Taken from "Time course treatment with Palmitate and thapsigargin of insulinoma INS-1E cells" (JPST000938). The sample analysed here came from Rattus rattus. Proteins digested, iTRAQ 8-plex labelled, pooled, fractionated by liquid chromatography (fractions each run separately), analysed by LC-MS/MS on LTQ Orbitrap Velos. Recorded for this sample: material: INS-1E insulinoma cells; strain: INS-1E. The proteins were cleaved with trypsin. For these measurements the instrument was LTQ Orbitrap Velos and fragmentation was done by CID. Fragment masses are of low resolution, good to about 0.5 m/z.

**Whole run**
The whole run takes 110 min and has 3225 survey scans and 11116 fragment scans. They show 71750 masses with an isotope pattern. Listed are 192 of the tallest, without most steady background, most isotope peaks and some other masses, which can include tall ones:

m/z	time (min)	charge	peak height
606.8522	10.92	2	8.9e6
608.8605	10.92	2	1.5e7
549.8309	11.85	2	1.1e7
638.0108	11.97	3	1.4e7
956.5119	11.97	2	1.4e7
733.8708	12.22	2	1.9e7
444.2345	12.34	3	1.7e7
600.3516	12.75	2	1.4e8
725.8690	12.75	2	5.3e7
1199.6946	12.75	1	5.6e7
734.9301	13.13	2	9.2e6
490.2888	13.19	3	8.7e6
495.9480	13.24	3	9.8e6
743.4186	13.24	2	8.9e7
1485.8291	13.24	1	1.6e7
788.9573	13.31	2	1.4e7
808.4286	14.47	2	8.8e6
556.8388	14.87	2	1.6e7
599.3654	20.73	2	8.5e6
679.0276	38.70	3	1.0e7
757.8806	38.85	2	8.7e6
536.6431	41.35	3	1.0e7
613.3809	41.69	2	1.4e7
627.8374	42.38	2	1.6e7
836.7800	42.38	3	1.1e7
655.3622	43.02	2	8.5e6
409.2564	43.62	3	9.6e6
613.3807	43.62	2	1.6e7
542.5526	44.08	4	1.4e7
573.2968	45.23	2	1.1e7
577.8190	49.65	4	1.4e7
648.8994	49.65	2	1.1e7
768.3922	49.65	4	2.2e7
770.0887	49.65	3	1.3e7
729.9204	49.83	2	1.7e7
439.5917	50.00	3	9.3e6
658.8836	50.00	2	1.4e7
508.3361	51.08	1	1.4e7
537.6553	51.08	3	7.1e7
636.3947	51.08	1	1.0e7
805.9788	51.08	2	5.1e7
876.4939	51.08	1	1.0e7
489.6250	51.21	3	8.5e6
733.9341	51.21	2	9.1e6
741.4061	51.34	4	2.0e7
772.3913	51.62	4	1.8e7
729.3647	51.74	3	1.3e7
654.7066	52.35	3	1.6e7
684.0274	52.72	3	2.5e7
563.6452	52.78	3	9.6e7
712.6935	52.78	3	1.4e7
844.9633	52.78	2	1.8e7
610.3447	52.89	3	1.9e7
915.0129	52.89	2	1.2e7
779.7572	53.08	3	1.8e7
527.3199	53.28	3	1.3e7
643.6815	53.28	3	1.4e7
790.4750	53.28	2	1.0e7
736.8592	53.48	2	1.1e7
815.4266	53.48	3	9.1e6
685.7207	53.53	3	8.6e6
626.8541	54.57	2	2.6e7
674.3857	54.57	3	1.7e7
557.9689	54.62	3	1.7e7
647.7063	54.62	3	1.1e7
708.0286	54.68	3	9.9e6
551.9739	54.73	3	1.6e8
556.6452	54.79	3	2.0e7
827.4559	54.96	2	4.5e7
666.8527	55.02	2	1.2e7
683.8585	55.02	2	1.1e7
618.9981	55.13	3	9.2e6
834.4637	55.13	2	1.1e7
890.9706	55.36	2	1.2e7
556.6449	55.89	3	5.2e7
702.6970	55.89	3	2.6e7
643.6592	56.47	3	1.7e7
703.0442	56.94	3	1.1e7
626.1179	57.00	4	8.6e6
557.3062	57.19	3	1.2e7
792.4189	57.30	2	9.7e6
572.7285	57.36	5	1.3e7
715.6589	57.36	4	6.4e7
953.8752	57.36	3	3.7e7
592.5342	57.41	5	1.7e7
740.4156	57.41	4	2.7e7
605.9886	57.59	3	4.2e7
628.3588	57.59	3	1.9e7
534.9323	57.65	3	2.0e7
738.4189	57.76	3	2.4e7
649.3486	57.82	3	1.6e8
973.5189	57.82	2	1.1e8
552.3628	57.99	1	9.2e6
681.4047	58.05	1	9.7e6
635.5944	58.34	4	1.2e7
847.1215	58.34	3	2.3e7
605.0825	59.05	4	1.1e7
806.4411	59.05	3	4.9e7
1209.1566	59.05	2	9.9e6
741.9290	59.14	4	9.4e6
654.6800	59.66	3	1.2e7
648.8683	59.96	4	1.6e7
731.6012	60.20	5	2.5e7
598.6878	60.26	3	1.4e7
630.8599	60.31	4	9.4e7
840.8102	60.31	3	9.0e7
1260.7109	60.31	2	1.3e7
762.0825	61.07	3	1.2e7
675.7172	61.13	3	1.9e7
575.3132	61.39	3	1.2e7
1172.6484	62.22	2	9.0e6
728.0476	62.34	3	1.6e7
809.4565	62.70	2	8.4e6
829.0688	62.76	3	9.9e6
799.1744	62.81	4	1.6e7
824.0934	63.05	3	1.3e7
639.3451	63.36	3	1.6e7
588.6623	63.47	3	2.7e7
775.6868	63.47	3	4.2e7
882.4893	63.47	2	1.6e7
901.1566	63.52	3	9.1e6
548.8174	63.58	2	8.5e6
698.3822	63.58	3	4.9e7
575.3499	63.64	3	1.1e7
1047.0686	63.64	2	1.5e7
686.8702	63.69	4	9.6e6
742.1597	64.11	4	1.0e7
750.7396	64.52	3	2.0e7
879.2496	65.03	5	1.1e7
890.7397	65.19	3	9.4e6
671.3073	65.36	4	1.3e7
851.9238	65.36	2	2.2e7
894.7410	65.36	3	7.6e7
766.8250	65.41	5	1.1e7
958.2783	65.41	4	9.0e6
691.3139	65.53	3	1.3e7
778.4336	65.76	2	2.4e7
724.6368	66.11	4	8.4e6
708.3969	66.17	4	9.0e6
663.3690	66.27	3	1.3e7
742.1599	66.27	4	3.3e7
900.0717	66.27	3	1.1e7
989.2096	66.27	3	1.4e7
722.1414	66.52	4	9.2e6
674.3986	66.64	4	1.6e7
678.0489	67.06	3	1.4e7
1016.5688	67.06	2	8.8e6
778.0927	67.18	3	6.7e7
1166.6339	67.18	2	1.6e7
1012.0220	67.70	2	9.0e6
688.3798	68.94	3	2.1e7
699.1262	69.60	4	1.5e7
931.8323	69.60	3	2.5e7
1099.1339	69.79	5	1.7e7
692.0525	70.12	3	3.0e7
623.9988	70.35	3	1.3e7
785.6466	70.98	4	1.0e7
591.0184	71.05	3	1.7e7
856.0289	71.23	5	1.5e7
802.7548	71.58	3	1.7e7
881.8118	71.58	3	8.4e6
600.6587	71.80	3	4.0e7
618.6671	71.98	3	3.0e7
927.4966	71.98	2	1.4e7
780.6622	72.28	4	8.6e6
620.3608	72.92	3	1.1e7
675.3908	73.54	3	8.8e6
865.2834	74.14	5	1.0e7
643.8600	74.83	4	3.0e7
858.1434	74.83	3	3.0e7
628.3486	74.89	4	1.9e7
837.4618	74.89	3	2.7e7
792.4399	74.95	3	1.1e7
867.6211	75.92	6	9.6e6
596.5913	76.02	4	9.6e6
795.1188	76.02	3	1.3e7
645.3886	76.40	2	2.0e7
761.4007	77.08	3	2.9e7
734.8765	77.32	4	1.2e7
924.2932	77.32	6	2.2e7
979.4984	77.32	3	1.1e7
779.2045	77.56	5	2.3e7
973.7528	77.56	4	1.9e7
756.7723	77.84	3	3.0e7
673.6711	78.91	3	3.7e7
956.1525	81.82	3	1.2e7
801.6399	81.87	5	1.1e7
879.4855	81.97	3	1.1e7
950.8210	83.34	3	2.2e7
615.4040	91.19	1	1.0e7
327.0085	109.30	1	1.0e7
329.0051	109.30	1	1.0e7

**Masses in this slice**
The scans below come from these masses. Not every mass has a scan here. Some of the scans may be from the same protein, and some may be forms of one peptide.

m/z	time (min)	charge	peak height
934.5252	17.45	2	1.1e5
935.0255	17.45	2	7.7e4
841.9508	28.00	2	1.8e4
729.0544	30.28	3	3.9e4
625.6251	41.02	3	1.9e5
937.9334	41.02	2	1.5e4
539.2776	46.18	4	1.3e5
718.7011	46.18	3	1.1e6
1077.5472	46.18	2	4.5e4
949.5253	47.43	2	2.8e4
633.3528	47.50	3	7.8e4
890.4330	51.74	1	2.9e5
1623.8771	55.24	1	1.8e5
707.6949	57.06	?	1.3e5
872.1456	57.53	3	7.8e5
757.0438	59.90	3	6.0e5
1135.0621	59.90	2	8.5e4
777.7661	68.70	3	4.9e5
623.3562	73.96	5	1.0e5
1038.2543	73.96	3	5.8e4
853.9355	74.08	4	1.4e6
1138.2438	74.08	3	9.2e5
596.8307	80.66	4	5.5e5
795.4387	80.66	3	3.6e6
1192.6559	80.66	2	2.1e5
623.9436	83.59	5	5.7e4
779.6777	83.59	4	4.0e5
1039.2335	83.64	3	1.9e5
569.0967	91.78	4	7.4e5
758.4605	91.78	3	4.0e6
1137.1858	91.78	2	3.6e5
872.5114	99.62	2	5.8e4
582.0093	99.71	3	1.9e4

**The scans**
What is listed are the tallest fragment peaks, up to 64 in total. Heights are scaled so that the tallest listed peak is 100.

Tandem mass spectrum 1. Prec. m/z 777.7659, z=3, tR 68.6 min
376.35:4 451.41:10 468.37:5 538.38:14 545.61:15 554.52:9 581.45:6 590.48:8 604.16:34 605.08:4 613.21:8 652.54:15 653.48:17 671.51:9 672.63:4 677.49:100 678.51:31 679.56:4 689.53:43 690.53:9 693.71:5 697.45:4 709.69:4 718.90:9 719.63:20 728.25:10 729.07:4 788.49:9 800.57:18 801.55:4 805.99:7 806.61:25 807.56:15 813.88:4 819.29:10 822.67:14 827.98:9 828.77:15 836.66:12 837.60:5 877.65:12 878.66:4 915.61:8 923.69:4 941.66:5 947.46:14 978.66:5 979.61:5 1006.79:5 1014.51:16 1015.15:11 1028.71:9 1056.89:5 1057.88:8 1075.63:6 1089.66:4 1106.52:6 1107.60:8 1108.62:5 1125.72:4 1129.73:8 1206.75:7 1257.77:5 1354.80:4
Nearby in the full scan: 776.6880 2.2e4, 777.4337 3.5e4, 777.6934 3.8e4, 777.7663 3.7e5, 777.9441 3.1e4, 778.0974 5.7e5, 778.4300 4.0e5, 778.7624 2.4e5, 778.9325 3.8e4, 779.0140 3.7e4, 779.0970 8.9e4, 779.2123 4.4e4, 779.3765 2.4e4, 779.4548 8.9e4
Peptide: (itraq8)-YIAIASTTVETAEPEK(itraq8) (prob. 99%)
Source protein: Rab GDP dissociation inhibitor alpha (Gdi1, P50398, Rattus norvegicus)
Peaks accounted for:
451.41 y1 +K(itraq8)
677.49 y3 +PE
806.61 y4 +E
877.65 y5 +A
978.66 y6 +T
1107.60 y7 +E
1206.75 y8 +V
604.16 y8++
468.37 b1 +(itraq8)-Y
581.45 b2 +I
652.54 b3 +A
836.66 b5 +IA
923.69 b6 +S
1125.72 b8 +TT
613.21 b9++ +V
728.25 b11++ +ET
827.98 b13++ +AE
788.49 y4-H2O
1089.66 y7-H2O
1006.79 b7-H2O
819.29 b13-H2O++
554.52 y7++ or b8-H2O++
678.51 y3 iso1
807.56 y4 iso1
837.60 b5 iso1
878.66 y5 iso1
1108.62 y7 iso1

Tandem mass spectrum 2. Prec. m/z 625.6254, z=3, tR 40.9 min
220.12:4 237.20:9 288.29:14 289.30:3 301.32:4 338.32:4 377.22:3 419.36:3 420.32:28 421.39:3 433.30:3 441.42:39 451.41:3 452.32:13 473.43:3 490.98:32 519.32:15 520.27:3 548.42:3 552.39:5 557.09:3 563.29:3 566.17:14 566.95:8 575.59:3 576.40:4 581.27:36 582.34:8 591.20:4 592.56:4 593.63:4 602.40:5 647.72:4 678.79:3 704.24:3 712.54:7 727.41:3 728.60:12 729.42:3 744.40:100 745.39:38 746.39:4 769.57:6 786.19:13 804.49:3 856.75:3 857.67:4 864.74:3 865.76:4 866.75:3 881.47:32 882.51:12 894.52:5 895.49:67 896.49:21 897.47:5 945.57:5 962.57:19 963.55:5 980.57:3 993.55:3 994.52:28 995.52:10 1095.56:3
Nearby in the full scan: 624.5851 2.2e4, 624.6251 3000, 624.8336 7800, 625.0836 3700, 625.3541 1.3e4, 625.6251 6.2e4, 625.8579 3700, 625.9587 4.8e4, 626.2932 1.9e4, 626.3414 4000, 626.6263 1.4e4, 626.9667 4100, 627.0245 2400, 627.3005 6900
Peptide: (itraq8)-DVTC(cam)DVHYENYR (prob. 99%)
Source protein: Septin-5 (Septin5, Q9JJM9, Rattus norvegicus)
Peaks accounted for:
338.32 y2 +YR
452.32 y3 +N
581.27 y4 +E
744.40 y5 +Y
881.47 y6 +H
441.42 y6++
980.57 y7 +V
490.98 y7++
1095.56 y8 +D
548.42 y8++
678.79 y10++ +TC(cam)
728.60 y11++ +V
420.32 b1 +(itraq8)-D
519.32 b2 +V
895.49 b5 +TC(cam)D
994.52 b6 +V
566.17 b7++ +H
712.54 b9++ +YE
769.57 b10++ +N
563.29 y4-H2O
727.41 y5-NH3
962.57 y7-H2O
602.40 b3-H2O
421.39 b1 iso1
520.27 b2 iso1
582.34 y4 iso1
745.39 y5 iso1
882.51 y6 iso1
896.49 b5 iso1
963.55 y7-H2O iso1
995.52 b6 iso1

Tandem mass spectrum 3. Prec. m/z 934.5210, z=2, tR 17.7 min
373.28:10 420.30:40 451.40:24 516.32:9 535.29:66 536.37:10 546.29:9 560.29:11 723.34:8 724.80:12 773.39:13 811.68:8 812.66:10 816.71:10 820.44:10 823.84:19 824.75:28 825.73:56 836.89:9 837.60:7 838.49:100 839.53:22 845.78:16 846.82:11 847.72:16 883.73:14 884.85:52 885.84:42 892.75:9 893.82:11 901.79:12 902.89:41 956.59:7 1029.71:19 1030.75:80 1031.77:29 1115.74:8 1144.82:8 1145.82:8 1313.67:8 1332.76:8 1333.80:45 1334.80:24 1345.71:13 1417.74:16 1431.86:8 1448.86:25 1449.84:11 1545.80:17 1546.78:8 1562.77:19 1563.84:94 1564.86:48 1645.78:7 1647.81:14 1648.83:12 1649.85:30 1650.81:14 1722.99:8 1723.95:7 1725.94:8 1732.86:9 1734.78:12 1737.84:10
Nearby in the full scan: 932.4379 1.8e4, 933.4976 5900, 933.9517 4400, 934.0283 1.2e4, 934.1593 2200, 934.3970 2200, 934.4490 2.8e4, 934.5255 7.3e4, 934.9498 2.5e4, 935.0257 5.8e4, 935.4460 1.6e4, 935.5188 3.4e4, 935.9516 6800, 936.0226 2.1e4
Peptide: (itraq8)-DDSTDFK(itraq8)K(itraq8) (prob. 90%)
Source protein: Protein phosphatase 1 regulatory subunit 12A (Ppp1r12a, Q10728, Rattus norvegicus)
Peaks accounted for:
451.40 y1 +K(itraq8)
883.73 y2 +K(itraq8)
1030.75 y3 +F
1145.82 y4 +D
1333.80 y6 +ST
1448.86 y7 +D
420.30 b1 +(itraq8)-D
535.29 b2 +D
723.34 b4 +ST
838.49 b5 +D
1417.74 b7 +FK(itraq8)
1431.86 y7-NH3
820.44 b5-H2O
536.37 b2 iso1
839.53 b5 iso1
1031.77 y3 iso1
1334.80 y6 iso1
1449.84 y7 iso1

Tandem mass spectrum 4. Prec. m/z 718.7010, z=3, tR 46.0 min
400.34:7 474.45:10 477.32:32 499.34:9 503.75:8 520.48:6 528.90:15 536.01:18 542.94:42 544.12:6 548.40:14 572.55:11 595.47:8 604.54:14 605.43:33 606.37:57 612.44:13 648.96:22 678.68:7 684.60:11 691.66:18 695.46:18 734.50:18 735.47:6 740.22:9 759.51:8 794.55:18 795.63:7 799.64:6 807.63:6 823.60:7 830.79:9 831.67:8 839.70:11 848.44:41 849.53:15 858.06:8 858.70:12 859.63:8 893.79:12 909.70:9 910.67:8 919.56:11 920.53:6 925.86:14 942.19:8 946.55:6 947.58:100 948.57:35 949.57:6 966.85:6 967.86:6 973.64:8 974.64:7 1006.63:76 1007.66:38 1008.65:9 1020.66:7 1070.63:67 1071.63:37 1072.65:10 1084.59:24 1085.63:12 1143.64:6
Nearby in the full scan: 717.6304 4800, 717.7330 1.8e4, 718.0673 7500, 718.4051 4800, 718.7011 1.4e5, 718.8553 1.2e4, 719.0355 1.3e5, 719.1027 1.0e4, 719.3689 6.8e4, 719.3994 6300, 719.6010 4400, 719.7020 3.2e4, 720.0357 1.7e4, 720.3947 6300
Peptide: (itraq8)-GDQENVHPDVM(ox)LVQPR (prob. 99%)
Source protein: Importin subunit beta-1 (Kpnb1, P52296, Rattus norvegicus)
Peaks accounted for:
400.34 y3 +QPR
499.34 y4 +V
612.44 y5 +L
759.51 y6 +M(ox)
973.64 y8 +DV
1070.63 y9 +P
536.01 y9++
604.54 y10++ +H
839.70 y14++
477.32 b2 +(itraq8)-GD
605.43 b3 +Q
734.50 b4 +E
848.44 b5 +N
947.58 b6 +V
1084.59 b7 +H
542.94 b7++
648.96 b9++ +PD
942.19 b14++
919.56 a6
474.45 y12+++ or b6++
595.47 y10-H2O++ or y5-NH3
735.47 b4 iso1
849.53 b5 iso1
948.57 b6 iso1
1071.63 y9 iso1
1085.63 b7 iso1

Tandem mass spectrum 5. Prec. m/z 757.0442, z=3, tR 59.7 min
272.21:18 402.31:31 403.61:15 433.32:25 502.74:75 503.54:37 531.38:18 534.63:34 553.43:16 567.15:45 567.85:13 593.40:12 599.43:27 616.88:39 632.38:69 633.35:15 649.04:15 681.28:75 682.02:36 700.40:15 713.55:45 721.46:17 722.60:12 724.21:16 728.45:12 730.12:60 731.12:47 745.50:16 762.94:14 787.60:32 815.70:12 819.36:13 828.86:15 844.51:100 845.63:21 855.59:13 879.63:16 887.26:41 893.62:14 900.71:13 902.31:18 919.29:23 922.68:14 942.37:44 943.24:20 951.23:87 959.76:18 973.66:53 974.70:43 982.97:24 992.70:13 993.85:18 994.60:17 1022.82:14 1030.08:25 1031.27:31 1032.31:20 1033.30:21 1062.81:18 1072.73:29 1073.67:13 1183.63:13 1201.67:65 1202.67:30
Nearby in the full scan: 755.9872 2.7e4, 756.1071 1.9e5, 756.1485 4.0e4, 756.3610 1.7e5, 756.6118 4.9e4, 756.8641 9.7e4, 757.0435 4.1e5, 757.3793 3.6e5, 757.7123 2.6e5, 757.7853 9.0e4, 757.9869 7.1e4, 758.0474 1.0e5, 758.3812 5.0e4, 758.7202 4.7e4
Peptide: (itraq8)-QC(cam)GRM(ox)DEVEVLTENLR (prob. 99%)
Source protein: Rabenosyn, RAB effector (Rbsn, D3ZL11, Rattus norvegicus)
Peaks accounted for:
402.31 y3 +NLR
531.38 y4 +E
632.38 y5 +T
745.50 y6 +L
844.51 y7 +V
973.66 y8 +E
1072.73 y9 +V
1201.67 y10 +E
919.29 y15++
433.32 b1 +(itraq8)-Q
593.40 b2 +C(cam)
599.43 b7++
649.04 b8++ +V
713.55 b9++ +E
762.94 b10++ +V
819.36 b11++ +L
728.45 y6-NH3
1183.63 y10-H2O
845.63 y7 iso1
1073.67 y9 iso1
1202.67 y10 iso1

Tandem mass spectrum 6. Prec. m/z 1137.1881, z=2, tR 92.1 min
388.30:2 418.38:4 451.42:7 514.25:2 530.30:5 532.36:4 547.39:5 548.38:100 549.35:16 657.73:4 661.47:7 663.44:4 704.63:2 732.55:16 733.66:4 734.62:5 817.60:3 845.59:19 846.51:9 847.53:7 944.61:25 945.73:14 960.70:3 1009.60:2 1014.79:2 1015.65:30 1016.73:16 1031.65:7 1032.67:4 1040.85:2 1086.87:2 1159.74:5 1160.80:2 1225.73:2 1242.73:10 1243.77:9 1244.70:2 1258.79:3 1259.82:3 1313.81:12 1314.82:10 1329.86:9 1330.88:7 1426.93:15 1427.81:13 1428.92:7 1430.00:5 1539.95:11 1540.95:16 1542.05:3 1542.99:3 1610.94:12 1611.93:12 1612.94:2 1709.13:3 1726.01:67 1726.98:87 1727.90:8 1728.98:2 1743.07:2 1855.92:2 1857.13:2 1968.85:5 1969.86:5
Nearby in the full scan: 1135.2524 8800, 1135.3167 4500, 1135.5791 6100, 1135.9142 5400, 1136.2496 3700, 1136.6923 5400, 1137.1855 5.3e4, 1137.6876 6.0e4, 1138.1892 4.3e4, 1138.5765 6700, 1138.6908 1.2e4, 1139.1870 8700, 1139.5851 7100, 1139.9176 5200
Peptide: (itraq8)-INEAIVAVQAIIADPK(itraq8) (prob. 99%)
Source protein: RNA transcription, translation and transport factor protein (Rtraf, Q6QI16, Rattus norvegicus)
Peaks accounted for:
451.42 y1 +K(itraq8)
548.38 y2 +P
663.44 y3 +D
734.62 y4 +A
847.53 y5 +I
960.70 y6 +I
1031.65 y7 +A
1159.74 y8 +Q
1258.79 y9 +V
1329.86 y10 +A
418.38 b1 +(itraq8)-I
532.36 b2 +N
661.47 b3 +E
732.55 b4 +A
845.59 b5 +I
944.61 b6 +V
1015.65 b7 +A
1242.73 b9 +VQ
1313.81 b10 +A
1426.93 b11 +I
1539.95 b12 +I
1610.94 b13 +A
1726.01 b14 +D
530.30 y2-H2O
1014.79 y7-NH3
514.25 b2-H2O
1225.73 b9-NH3
1709.13 b14-NH3
817.60 a5
549.35 y2 iso1
733.66 b4 iso1
846.51 b5 iso1
945.73 b6 iso1
1016.73 b7 iso1
1032.67 y7 iso1
1160.80 y8 iso1
1243.77 b9 iso1
1314.82 b10 iso1
1330.88 y10 iso1
1427.81 b11 iso1
1611.93 b13 iso1
1726.98 b14 iso1

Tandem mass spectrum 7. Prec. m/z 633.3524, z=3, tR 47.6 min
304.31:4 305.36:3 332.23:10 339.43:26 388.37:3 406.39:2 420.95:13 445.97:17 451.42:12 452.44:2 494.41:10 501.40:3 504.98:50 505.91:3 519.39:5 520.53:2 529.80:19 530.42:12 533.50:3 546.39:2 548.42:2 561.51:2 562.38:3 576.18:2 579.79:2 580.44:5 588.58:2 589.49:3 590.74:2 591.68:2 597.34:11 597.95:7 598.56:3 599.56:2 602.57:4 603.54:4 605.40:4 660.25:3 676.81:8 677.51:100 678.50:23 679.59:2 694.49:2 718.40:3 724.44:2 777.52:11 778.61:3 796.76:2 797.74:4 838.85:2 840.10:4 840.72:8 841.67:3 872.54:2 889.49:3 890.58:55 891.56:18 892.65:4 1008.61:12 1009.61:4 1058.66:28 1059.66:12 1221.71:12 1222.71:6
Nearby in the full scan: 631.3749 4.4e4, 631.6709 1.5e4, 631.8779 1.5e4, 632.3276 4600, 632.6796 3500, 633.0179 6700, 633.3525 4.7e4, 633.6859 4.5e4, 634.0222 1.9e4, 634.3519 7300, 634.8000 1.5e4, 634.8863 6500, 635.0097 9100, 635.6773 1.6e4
Peptide: (itraq8)-TQDQLPAYPEK(itraq8) (prob. 99%)
Source protein: Trafficking protein particle complex subunit 8 (Trappc8, A0A8I6AGT6, Rattus norvegicus)
Peaks accounted for:
451.42 y1 +K(itraq8)
580.44 y2 +E
677.51 y3 +P
339.43 y3++
840.72 y4 +Y
420.95 y4++
1008.61 y6 +PA
504.98 y6++
561.51 y7++ +L
406.39 b1 +(itraq8)-T
777.52 b4 +QDQ
890.58 b5 +L
445.97 b5++
494.41 b6++ +P
1058.66 b7 +A
529.80 b7++
1221.71 b8 +Y
724.44 b10++ +PE
872.54 b5-H2O
452.44 y1 iso1
678.50 y3 iso1
778.61 b4 iso1
841.67 y4 iso1
891.56 b5 iso1
1009.61 y6 iso1
1059.66 b7 iso1
1222.71 b8 iso1

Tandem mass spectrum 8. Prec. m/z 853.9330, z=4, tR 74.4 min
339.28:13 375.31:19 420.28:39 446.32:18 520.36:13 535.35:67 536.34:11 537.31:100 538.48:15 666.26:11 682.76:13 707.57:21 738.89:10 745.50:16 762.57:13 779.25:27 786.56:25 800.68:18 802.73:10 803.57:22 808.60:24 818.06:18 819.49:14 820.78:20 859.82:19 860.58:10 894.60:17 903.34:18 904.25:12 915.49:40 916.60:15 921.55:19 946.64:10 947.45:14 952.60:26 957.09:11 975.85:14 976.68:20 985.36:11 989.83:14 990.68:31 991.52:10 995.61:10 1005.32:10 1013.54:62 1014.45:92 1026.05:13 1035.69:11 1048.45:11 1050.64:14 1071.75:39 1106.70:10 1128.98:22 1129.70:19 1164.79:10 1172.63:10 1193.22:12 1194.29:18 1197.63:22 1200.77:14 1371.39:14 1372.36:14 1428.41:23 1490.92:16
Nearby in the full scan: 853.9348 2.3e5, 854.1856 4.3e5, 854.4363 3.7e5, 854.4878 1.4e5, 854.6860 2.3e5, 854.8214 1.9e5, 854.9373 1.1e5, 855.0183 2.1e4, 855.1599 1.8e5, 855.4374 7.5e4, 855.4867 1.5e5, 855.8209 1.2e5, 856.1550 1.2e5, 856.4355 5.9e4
Peptide: (itraq8)-ALGGHM(ox)TTLSGEEISYTGSDGIEGGLLASIR (prob. 90%)
Source protein: Golgi-resident adenosine 3',5'-bisphosphate 3'-phosphatase (Bpnt2, D4AD37, Rattus norvegicus)
Peaks accounted for:
375.31 y3 +SIR
446.32 y4 +A
786.56 y8
915.49 y9 +E
1200.77 y12 +DGI
1013.54 y30+++
859.82 b14++
903.34 b15++ +S
1164.79 b20++
1193.22 b21++ +G
1371.39 b25++
1071.75 b8-H2O
975.85 y29+++ or b16-H2O++
916.60 y9 iso1

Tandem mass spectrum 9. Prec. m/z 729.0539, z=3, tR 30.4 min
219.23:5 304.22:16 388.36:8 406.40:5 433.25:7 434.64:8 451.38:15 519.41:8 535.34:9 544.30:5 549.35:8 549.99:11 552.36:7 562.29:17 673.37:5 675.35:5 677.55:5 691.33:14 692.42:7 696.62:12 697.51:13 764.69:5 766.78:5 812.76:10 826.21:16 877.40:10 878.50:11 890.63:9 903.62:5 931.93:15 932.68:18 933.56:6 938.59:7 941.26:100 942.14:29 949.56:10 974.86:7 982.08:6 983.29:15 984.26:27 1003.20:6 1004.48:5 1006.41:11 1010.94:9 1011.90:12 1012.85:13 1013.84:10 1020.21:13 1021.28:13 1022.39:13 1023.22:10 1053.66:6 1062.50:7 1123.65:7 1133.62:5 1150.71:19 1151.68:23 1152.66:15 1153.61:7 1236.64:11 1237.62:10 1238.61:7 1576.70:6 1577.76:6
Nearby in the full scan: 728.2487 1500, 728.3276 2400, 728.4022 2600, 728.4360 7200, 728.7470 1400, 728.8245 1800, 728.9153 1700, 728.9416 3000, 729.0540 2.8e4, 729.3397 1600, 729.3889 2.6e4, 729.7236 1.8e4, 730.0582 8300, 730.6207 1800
Peptide: (itraq8)-TETQNALK(itraq8)EEEER (prob. 99%)
Source protein: Transcriptional regulator ATRX (Atrx, A0A8I6GFB1, Rattus norvegicus)
Peaks accounted for:
304.22 y2 +ER
433.25 y3 +E
562.29 y4 +E
691.33 y5 +E
1123.65 y6 +K(itraq8)
1236.64 y7 +L
826.21 y11++
890.63 y12++ +E
406.40 b1 +(itraq8)-T
535.34 b2 +E
878.50 b5 +TQN
949.56 b6 +A
1062.50 b7 +L
812.76 b9++ +K(itraq8)E
877.40 b10++ +E
941.26 b11++ +E
1006.41 b12++ +E
544.30 y4-H2O
673.37 y5-H2O
932.68 b11-H2O++
692.42 y5 iso1
1237.62 y7 iso1

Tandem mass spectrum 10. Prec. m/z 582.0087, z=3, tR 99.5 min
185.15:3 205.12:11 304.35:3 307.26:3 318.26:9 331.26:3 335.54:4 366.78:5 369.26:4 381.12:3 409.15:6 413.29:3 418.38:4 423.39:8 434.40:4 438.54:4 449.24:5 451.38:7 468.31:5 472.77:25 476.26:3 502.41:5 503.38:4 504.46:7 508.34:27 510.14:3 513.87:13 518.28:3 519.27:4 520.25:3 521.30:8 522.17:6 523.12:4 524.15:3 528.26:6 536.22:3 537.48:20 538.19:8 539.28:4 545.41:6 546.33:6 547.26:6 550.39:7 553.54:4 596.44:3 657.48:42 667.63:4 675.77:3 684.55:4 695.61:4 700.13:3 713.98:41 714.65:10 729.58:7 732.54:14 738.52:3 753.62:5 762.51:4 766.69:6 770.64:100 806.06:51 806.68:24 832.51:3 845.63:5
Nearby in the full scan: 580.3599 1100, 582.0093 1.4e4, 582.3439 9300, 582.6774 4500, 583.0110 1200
Against scan 6, this peptide measures about 529.36 Da lighter. Shared peaks include scan 6's b1, b4 and b5. Moved by the same mass: that scan's y4 to 205.12 (y2 here), y5 to 318.26 (y3 here), y7 to 502.41 (y5 here), y9 to 729.58 (y7 here).
Peptide: (itraq8)-INEAIVAVQAIIAD (prob. 90%)
Source protein: RNA transcription, translation and transport factor protein (Rtraf, Q6QI16, Rattus norvegicus)
Peaks accounted for:
205.12 y2 +AD
318.26 y3 +I
502.41 y5 +AI
729.58 y7 +VQ
418.38 b1 +(itraq8)-I
732.54 b4 +NEA
845.63 b5 +I
508.34 b7++ +VA
657.48 b10++ +VQA
713.98 b11++ +I
770.64 b12++ +I
806.06 b13++ +A
504.46 a2

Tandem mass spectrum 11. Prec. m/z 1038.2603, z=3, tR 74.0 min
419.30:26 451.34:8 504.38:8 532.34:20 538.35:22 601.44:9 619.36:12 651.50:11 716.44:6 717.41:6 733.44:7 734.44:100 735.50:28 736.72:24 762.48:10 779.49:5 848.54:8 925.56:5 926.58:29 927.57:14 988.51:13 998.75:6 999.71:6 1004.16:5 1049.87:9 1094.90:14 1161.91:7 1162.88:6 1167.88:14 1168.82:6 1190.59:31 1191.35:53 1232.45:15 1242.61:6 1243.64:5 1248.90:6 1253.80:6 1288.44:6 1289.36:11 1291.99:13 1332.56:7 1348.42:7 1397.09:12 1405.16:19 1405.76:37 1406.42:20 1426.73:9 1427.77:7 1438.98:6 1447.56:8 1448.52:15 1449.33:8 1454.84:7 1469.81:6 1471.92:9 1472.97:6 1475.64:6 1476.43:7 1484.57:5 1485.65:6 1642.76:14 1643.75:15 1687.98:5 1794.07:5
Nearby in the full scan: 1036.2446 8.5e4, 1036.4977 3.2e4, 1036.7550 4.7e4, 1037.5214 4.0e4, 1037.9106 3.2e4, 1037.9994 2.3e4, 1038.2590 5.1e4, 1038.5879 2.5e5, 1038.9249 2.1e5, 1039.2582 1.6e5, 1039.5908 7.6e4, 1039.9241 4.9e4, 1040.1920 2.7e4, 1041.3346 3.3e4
Peptide: (itraq8)-NISNGGPAPEAITDK(itraq8)IFQISK(itraq8) (prob. 99%)
Source protein: Phosphoglucomutase-1 (Pgm1, P38652, Rattus norvegicus)
Peaks accounted for:
451.34 y1 +K(itraq8)
538.35 y2 +S
651.50 y3 +I
779.49 y4 +Q
926.58 y5 +F
1471.92 y7 +K(itraq8)I
1687.98 y9 +TD
1049.87 y13++
1190.59 y17++
419.30 b1 +(itraq8)-N
532.34 b2 +I
619.36 b3 +S
733.44 b4 +N
1167.88 b17++
1288.44 b19++ +QI
1454.84 y7-NH3
716.44 b4-NH3
504.38 a2
601.44 b3-H2O or y10+++
762.48 y4-NH3 or a5
927.57 y5 iso1
1472.97 y7 iso1

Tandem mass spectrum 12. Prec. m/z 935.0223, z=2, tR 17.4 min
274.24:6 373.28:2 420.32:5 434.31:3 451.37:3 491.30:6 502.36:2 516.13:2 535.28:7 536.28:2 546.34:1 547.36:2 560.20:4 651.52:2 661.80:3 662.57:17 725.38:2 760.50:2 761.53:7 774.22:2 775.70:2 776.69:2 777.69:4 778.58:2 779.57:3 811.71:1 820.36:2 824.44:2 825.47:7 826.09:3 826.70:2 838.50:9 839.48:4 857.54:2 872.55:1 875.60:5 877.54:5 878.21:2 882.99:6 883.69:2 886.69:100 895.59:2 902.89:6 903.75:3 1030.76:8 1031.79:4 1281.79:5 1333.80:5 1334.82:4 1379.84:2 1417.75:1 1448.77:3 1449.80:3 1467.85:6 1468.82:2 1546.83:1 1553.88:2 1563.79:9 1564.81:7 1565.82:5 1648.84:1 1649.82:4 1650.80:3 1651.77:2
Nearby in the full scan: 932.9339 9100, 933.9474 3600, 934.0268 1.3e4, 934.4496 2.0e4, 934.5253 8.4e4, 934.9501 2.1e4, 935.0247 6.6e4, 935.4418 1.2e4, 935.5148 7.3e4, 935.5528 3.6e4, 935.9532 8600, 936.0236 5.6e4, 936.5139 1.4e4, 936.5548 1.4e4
Peptide: (itraq8)-DDSTDFK(itraq8)K(itraq8) via the M+1 peak (prob. 55%)
Source protein: Protein phosphatase 1 regulatory subunit 12A (Ppp1r12a, Q10728, Rattus norvegicus), if the peptide is right
Peaks accounted for:
451.37 y1 +K(itraq8)
883.69 y2 +K(itraq8)
1030.76 y3 +F
1333.80 y6 +STD
1448.77 y7 +D
420.32 b1 +(itraq8)-D
535.28 b2 +D
838.50 b5 +STD
434.31 y1-NH3
536.28 b2 iso1
839.48 b5 iso1
1031.79 y3 iso1
1334.82 y6 iso1
1449.80 y7 iso1

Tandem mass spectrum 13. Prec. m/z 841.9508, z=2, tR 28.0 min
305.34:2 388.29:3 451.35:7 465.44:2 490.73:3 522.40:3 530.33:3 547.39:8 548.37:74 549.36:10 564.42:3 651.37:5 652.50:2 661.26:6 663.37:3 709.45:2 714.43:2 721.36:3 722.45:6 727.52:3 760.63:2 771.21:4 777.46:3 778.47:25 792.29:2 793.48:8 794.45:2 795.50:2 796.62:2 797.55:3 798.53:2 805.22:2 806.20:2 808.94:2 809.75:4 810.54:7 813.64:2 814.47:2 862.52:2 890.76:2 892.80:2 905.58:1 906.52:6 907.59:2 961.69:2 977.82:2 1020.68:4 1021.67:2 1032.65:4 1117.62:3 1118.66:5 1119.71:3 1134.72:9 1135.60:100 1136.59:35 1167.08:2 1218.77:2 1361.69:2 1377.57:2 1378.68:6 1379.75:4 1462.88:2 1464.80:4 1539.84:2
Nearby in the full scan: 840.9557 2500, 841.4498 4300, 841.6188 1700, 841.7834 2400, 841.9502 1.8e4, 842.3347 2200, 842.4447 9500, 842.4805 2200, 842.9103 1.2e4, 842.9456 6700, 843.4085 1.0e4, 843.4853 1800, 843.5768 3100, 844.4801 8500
Peptide: (itraq8)-C(cam)GEAALNDPK(itraq8) (prob. 99%)
Source protein: Cullin-1 (Cul1, A0A8I5Y0H0, Rattus norvegicus)
Peaks accounted for:
451.35 y1 +K(itraq8)
548.37 y2 +P
663.37 y3 +D
777.46 y4 +N
1032.65 y7 +AAL
465.44 b1 +(itraq8)-C(cam)
522.40 b2 +G
651.37 b3 +E
722.45 b4 +A
793.48 b5 +A
906.52 b6 +L
1020.68 b7 +N
1135.60 b8 +D
530.33 y2-H2O
1117.62 b8-H2O
1118.66 b8-NH3
549.36 y2 iso1
652.50 b3 iso1
794.45 b5 iso1
907.59 b6 iso1
1021.67 b7 iso1
1119.71 b8-NH3 iso1
1136.59 b8 iso1

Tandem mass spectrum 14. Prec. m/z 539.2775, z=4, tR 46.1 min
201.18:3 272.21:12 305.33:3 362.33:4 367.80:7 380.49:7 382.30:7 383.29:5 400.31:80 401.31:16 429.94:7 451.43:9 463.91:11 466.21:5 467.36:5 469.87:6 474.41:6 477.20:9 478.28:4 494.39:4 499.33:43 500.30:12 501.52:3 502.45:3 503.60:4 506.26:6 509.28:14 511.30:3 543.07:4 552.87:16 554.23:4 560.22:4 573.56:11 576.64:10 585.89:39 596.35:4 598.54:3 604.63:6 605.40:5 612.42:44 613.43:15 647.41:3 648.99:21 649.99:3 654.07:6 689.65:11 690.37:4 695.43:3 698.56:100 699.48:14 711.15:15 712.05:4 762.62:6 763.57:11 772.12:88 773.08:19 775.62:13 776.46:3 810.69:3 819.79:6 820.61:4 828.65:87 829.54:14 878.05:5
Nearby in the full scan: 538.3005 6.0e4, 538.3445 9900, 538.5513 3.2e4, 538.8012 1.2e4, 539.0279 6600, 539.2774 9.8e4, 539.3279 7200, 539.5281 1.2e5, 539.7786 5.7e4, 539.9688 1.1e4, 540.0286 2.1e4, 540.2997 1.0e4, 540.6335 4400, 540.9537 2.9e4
The same neutral mass as scan 4, in a different charge state and at about the same time. Shared peaks include scan 4's b2, b9++, y3, y4 and y5.
Peptide: (itraq8)-GDQENVHPDVM(ox)LVQPR (prob. 99%)
Source protein: Importin subunit beta-1 (Kpnb1, P52296, Rattus norvegicus)
Peaks accounted for:
272.21 y2 +PR
400.31 y3 +Q
499.33 y4 +V
612.42 y5 +L
654.07 y11++
711.15 y12++ +N
775.62 y13++ +E
362.33 b1 +(itraq8)-G
477.20 b2 +D
648.99 b9++
698.56 b10++ +V
772.12 b11++ +M(ox)
828.65 b12++ +L
878.05 b13++ +V
382.30 y3-H2O
401.31 y3 iso1
500.30 y4 iso1
613.43 y5 iso1

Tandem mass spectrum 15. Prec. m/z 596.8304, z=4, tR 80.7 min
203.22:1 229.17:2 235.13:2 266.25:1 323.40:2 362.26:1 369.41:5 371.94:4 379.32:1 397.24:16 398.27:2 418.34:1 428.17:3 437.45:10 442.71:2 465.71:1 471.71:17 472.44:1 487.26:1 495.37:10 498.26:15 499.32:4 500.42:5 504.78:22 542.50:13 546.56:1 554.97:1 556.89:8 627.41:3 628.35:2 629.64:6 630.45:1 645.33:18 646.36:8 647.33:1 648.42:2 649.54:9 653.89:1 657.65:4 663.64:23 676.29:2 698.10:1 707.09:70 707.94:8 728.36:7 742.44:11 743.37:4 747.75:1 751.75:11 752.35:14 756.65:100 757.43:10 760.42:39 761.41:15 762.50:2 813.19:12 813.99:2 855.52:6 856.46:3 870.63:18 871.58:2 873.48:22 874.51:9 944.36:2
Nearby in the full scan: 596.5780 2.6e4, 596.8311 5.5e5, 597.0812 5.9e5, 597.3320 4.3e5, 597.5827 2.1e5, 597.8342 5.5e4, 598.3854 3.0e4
Peptide: (itraq8)-K(itraq8)FDLGQDVIDFTGHAL (prob. 99%)
Source protein: Rab GDP dissociation inhibitor alpha (Gdi1, P50398, Rattus norvegicus)
Peaks accounted for:
397.24 y4
498.26 y5 +T
645.33 y6 +F
323.40 y6++
760.42 y7 +D
873.48 y8 +I
437.45 y8++
369.41 b1++ +(itraq8)-K(itraq8)
442.71 b2++ +F
500.42 b3++ +D
556.89 b4++ +L
649.54 b6++ +GQ
707.09 b7++ +D
756.65 b8++ +V
813.19 b9++ +I
870.63 b10++ +D
751.75 b15+++
627.41 y6-H2O
855.52 y8-H2O
398.27 y4 iso1
499.32 y5 iso1
628.35 y6-H2O iso1
646.36 y6 iso1
761.41 y7 iso1
856.46 y8-H2O iso1
874.51 y8 iso1

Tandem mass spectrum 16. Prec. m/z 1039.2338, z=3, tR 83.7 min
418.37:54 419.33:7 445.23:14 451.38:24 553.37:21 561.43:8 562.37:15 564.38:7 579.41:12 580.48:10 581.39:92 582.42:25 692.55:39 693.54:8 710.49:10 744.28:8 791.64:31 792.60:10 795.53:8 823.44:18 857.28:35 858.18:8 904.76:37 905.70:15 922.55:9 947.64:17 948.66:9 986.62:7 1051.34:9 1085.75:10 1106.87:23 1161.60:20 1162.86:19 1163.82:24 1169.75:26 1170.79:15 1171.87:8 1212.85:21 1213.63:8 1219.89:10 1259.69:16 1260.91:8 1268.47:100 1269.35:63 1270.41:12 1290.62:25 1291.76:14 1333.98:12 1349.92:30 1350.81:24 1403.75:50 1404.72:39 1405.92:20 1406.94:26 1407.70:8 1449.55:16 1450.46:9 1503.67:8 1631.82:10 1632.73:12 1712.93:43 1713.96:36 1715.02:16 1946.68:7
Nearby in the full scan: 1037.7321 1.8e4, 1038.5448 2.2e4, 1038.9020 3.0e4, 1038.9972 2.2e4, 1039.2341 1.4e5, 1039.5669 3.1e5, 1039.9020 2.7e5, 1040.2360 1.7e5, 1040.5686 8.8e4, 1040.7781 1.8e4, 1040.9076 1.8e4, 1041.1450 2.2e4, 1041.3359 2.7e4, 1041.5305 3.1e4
Peptide: (itraq8)-LYPPGDVDEIPEW(diox)VHQLVIQK(itraq8) (prob. 85%)
Source protein: RNA demethylase ALKBH5 (Alkbh5, D3ZKD3, Rattus norvegicus)
Peaks accounted for:
451.38 y1 +K(itraq8)
579.41 y2 +Q
692.55 y3 +I
791.64 y4 +V
904.76 y5 +L
1169.75 y7 +HQ
744.28 y9++ +W(diox)V
1712.93 y11 +PE
857.28 y11++
1219.89 y18++
1268.47 y19++ +P
1349.92 y20++ +Y
418.37 b1 +(itraq8)-L
581.39 b2 +Y
947.64 b6
1161.60 b8 +VD
1290.62 b9 +E
1403.75 b10 +I
1106.87 b16++
1212.85 b18++ +LV
561.43 y2-H2O
562.37 y2-NH3
564.38 b2-NH3
553.37 a2
419.33 b1 iso1
582.42 b2 iso1
792.60 y4 iso1
905.70 y5 iso1
948.66 b6 iso1
1170.79 y7 iso1
1291.76 b9 iso1
1404.72 b10 iso1
1713.96 y11 iso1

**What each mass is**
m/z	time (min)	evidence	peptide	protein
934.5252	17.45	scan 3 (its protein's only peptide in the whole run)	(itraq8)-DDSTDFK(itraq8)K(itraq8)	Ppp1r12a (rests on one peptide)
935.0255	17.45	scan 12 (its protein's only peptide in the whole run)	(itraq8)-DDSTDFK(itraq8)K(itraq8) via the M+1 peak (uncertain)	Ppp1r12a, if the peptide is right (rests on one peptide)
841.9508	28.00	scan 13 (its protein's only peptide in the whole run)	(itraq8)-C(cam)GEAALNDPK(itraq8)	Cul1 (rests on one peptide)
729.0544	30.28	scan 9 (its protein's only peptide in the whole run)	(itraq8)-TETQNALK(itraq8)EEEER	Atrx (rests on one peptide)
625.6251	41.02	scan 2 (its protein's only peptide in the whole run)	(itraq8)-DVTC(cam)DVHYENYR	Septin5 (rests on one peptide)
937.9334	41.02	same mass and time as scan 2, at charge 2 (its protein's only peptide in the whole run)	(itraq8)-DVTC(cam)DVHYENYR	Septin5 (rests on one peptide)
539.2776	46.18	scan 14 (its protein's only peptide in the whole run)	(itraq8)-GDQENVHPDVM(ox)LVQPR	Kpnb1 (rests on one peptide)
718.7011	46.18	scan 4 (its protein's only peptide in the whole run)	(itraq8)-GDQENVHPDVM(ox)LVQPR	Kpnb1 (rests on one peptide)
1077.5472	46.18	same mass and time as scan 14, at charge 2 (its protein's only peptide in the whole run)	(itraq8)-GDQENVHPDVM(ox)LVQPR	Kpnb1 (rests on one peptide)
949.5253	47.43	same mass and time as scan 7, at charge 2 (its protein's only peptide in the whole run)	(itraq8)-TQDQLPAYPEK(itraq8)	Trappc8 (rests on one peptide)
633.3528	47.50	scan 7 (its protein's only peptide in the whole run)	(itraq8)-TQDQLPAYPEK(itraq8)	Trappc8 (rests on one peptide)
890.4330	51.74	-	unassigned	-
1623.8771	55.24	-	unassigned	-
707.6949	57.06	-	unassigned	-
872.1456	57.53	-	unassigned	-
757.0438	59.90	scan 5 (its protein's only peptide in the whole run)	(itraq8)-QC(cam)GRM(ox)DEVEVLTENLR	Rbsn (rests on one peptide)
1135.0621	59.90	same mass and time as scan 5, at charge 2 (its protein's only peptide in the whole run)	(itraq8)-QC(cam)GRM(ox)DEVEVLTENLR	Rbsn (rests on one peptide)
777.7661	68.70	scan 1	(itraq8)-YIAIASTTVETAEPEK(itraq8)	Gdi1
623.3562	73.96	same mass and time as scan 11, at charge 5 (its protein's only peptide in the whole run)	(itraq8)-NISNGGPAPEAITDK(itraq8)IFQISK(itraq8)	Pgm1 (rests on one peptide)
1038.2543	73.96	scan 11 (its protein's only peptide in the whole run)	(itraq8)-NISNGGPAPEAITDK(itraq8)IFQISK(itraq8)	Pgm1 (rests on one peptide)
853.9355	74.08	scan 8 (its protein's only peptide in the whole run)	(itraq8)-ALGGHM(ox)TTLSGEEISYTGSDGIEGGLLASIR	Bpnt2 (rests on one peptide)
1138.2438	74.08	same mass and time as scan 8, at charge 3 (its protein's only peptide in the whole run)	(itraq8)-ALGGHM(ox)TTLSGEEISYTGSDGIEGGLLASIR	Bpnt2 (rests on one peptide)
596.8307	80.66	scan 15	(itraq8)-K(itraq8)FDLGQDVIDFTGHAL	Gdi1
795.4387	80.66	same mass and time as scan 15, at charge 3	(itraq8)-K(itraq8)FDLGQDVIDFTGHAL	Gdi1
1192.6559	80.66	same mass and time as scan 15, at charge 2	(itraq8)-K(itraq8)FDLGQDVIDFTGHAL	Gdi1
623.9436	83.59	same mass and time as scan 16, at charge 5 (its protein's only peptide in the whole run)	(itraq8)-LYPPGDVDEIPEW(diox)VHQLVIQK(itraq8)	Alkbh5 (rests on one peptide)
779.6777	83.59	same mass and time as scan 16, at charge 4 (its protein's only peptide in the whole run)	(itraq8)-LYPPGDVDEIPEW(diox)VHQLVIQK(itraq8)	Alkbh5 (rests on one peptide)
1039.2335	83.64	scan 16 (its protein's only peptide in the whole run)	(itraq8)-LYPPGDVDEIPEW(diox)VHQLVIQK(itraq8)	Alkbh5 (rests on one peptide)
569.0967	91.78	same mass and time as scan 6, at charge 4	(itraq8)-INEAIVAVQAIIADPK(itraq8)	Rtraf
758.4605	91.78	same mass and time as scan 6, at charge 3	(itraq8)-INEAIVAVQAIIADPK(itraq8)	Rtraf
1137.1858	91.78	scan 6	(itraq8)-INEAIVAVQAIIADPK(itraq8)	Rtraf
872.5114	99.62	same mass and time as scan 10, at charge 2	(itraq8)-INEAIVAVQAIIAD	Rtraf
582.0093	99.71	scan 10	(itraq8)-INEAIVAVQAIIAD	Rtraf

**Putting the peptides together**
- Scans 1 and 15: 2 peptides of Rab GDP dissociation inhibitor alpha (Gdi1, P50398, Rattus norvegicus). These scans cover residues 174-189 and 349-364 of its 447 residues.
- Scans 6 and 10: 2 peptides of RNA transcription, translation and transport factor protein (Rtraf, Q6QI16, Rattus norvegicus). These scans cover residues 271-286 of its 296 residues.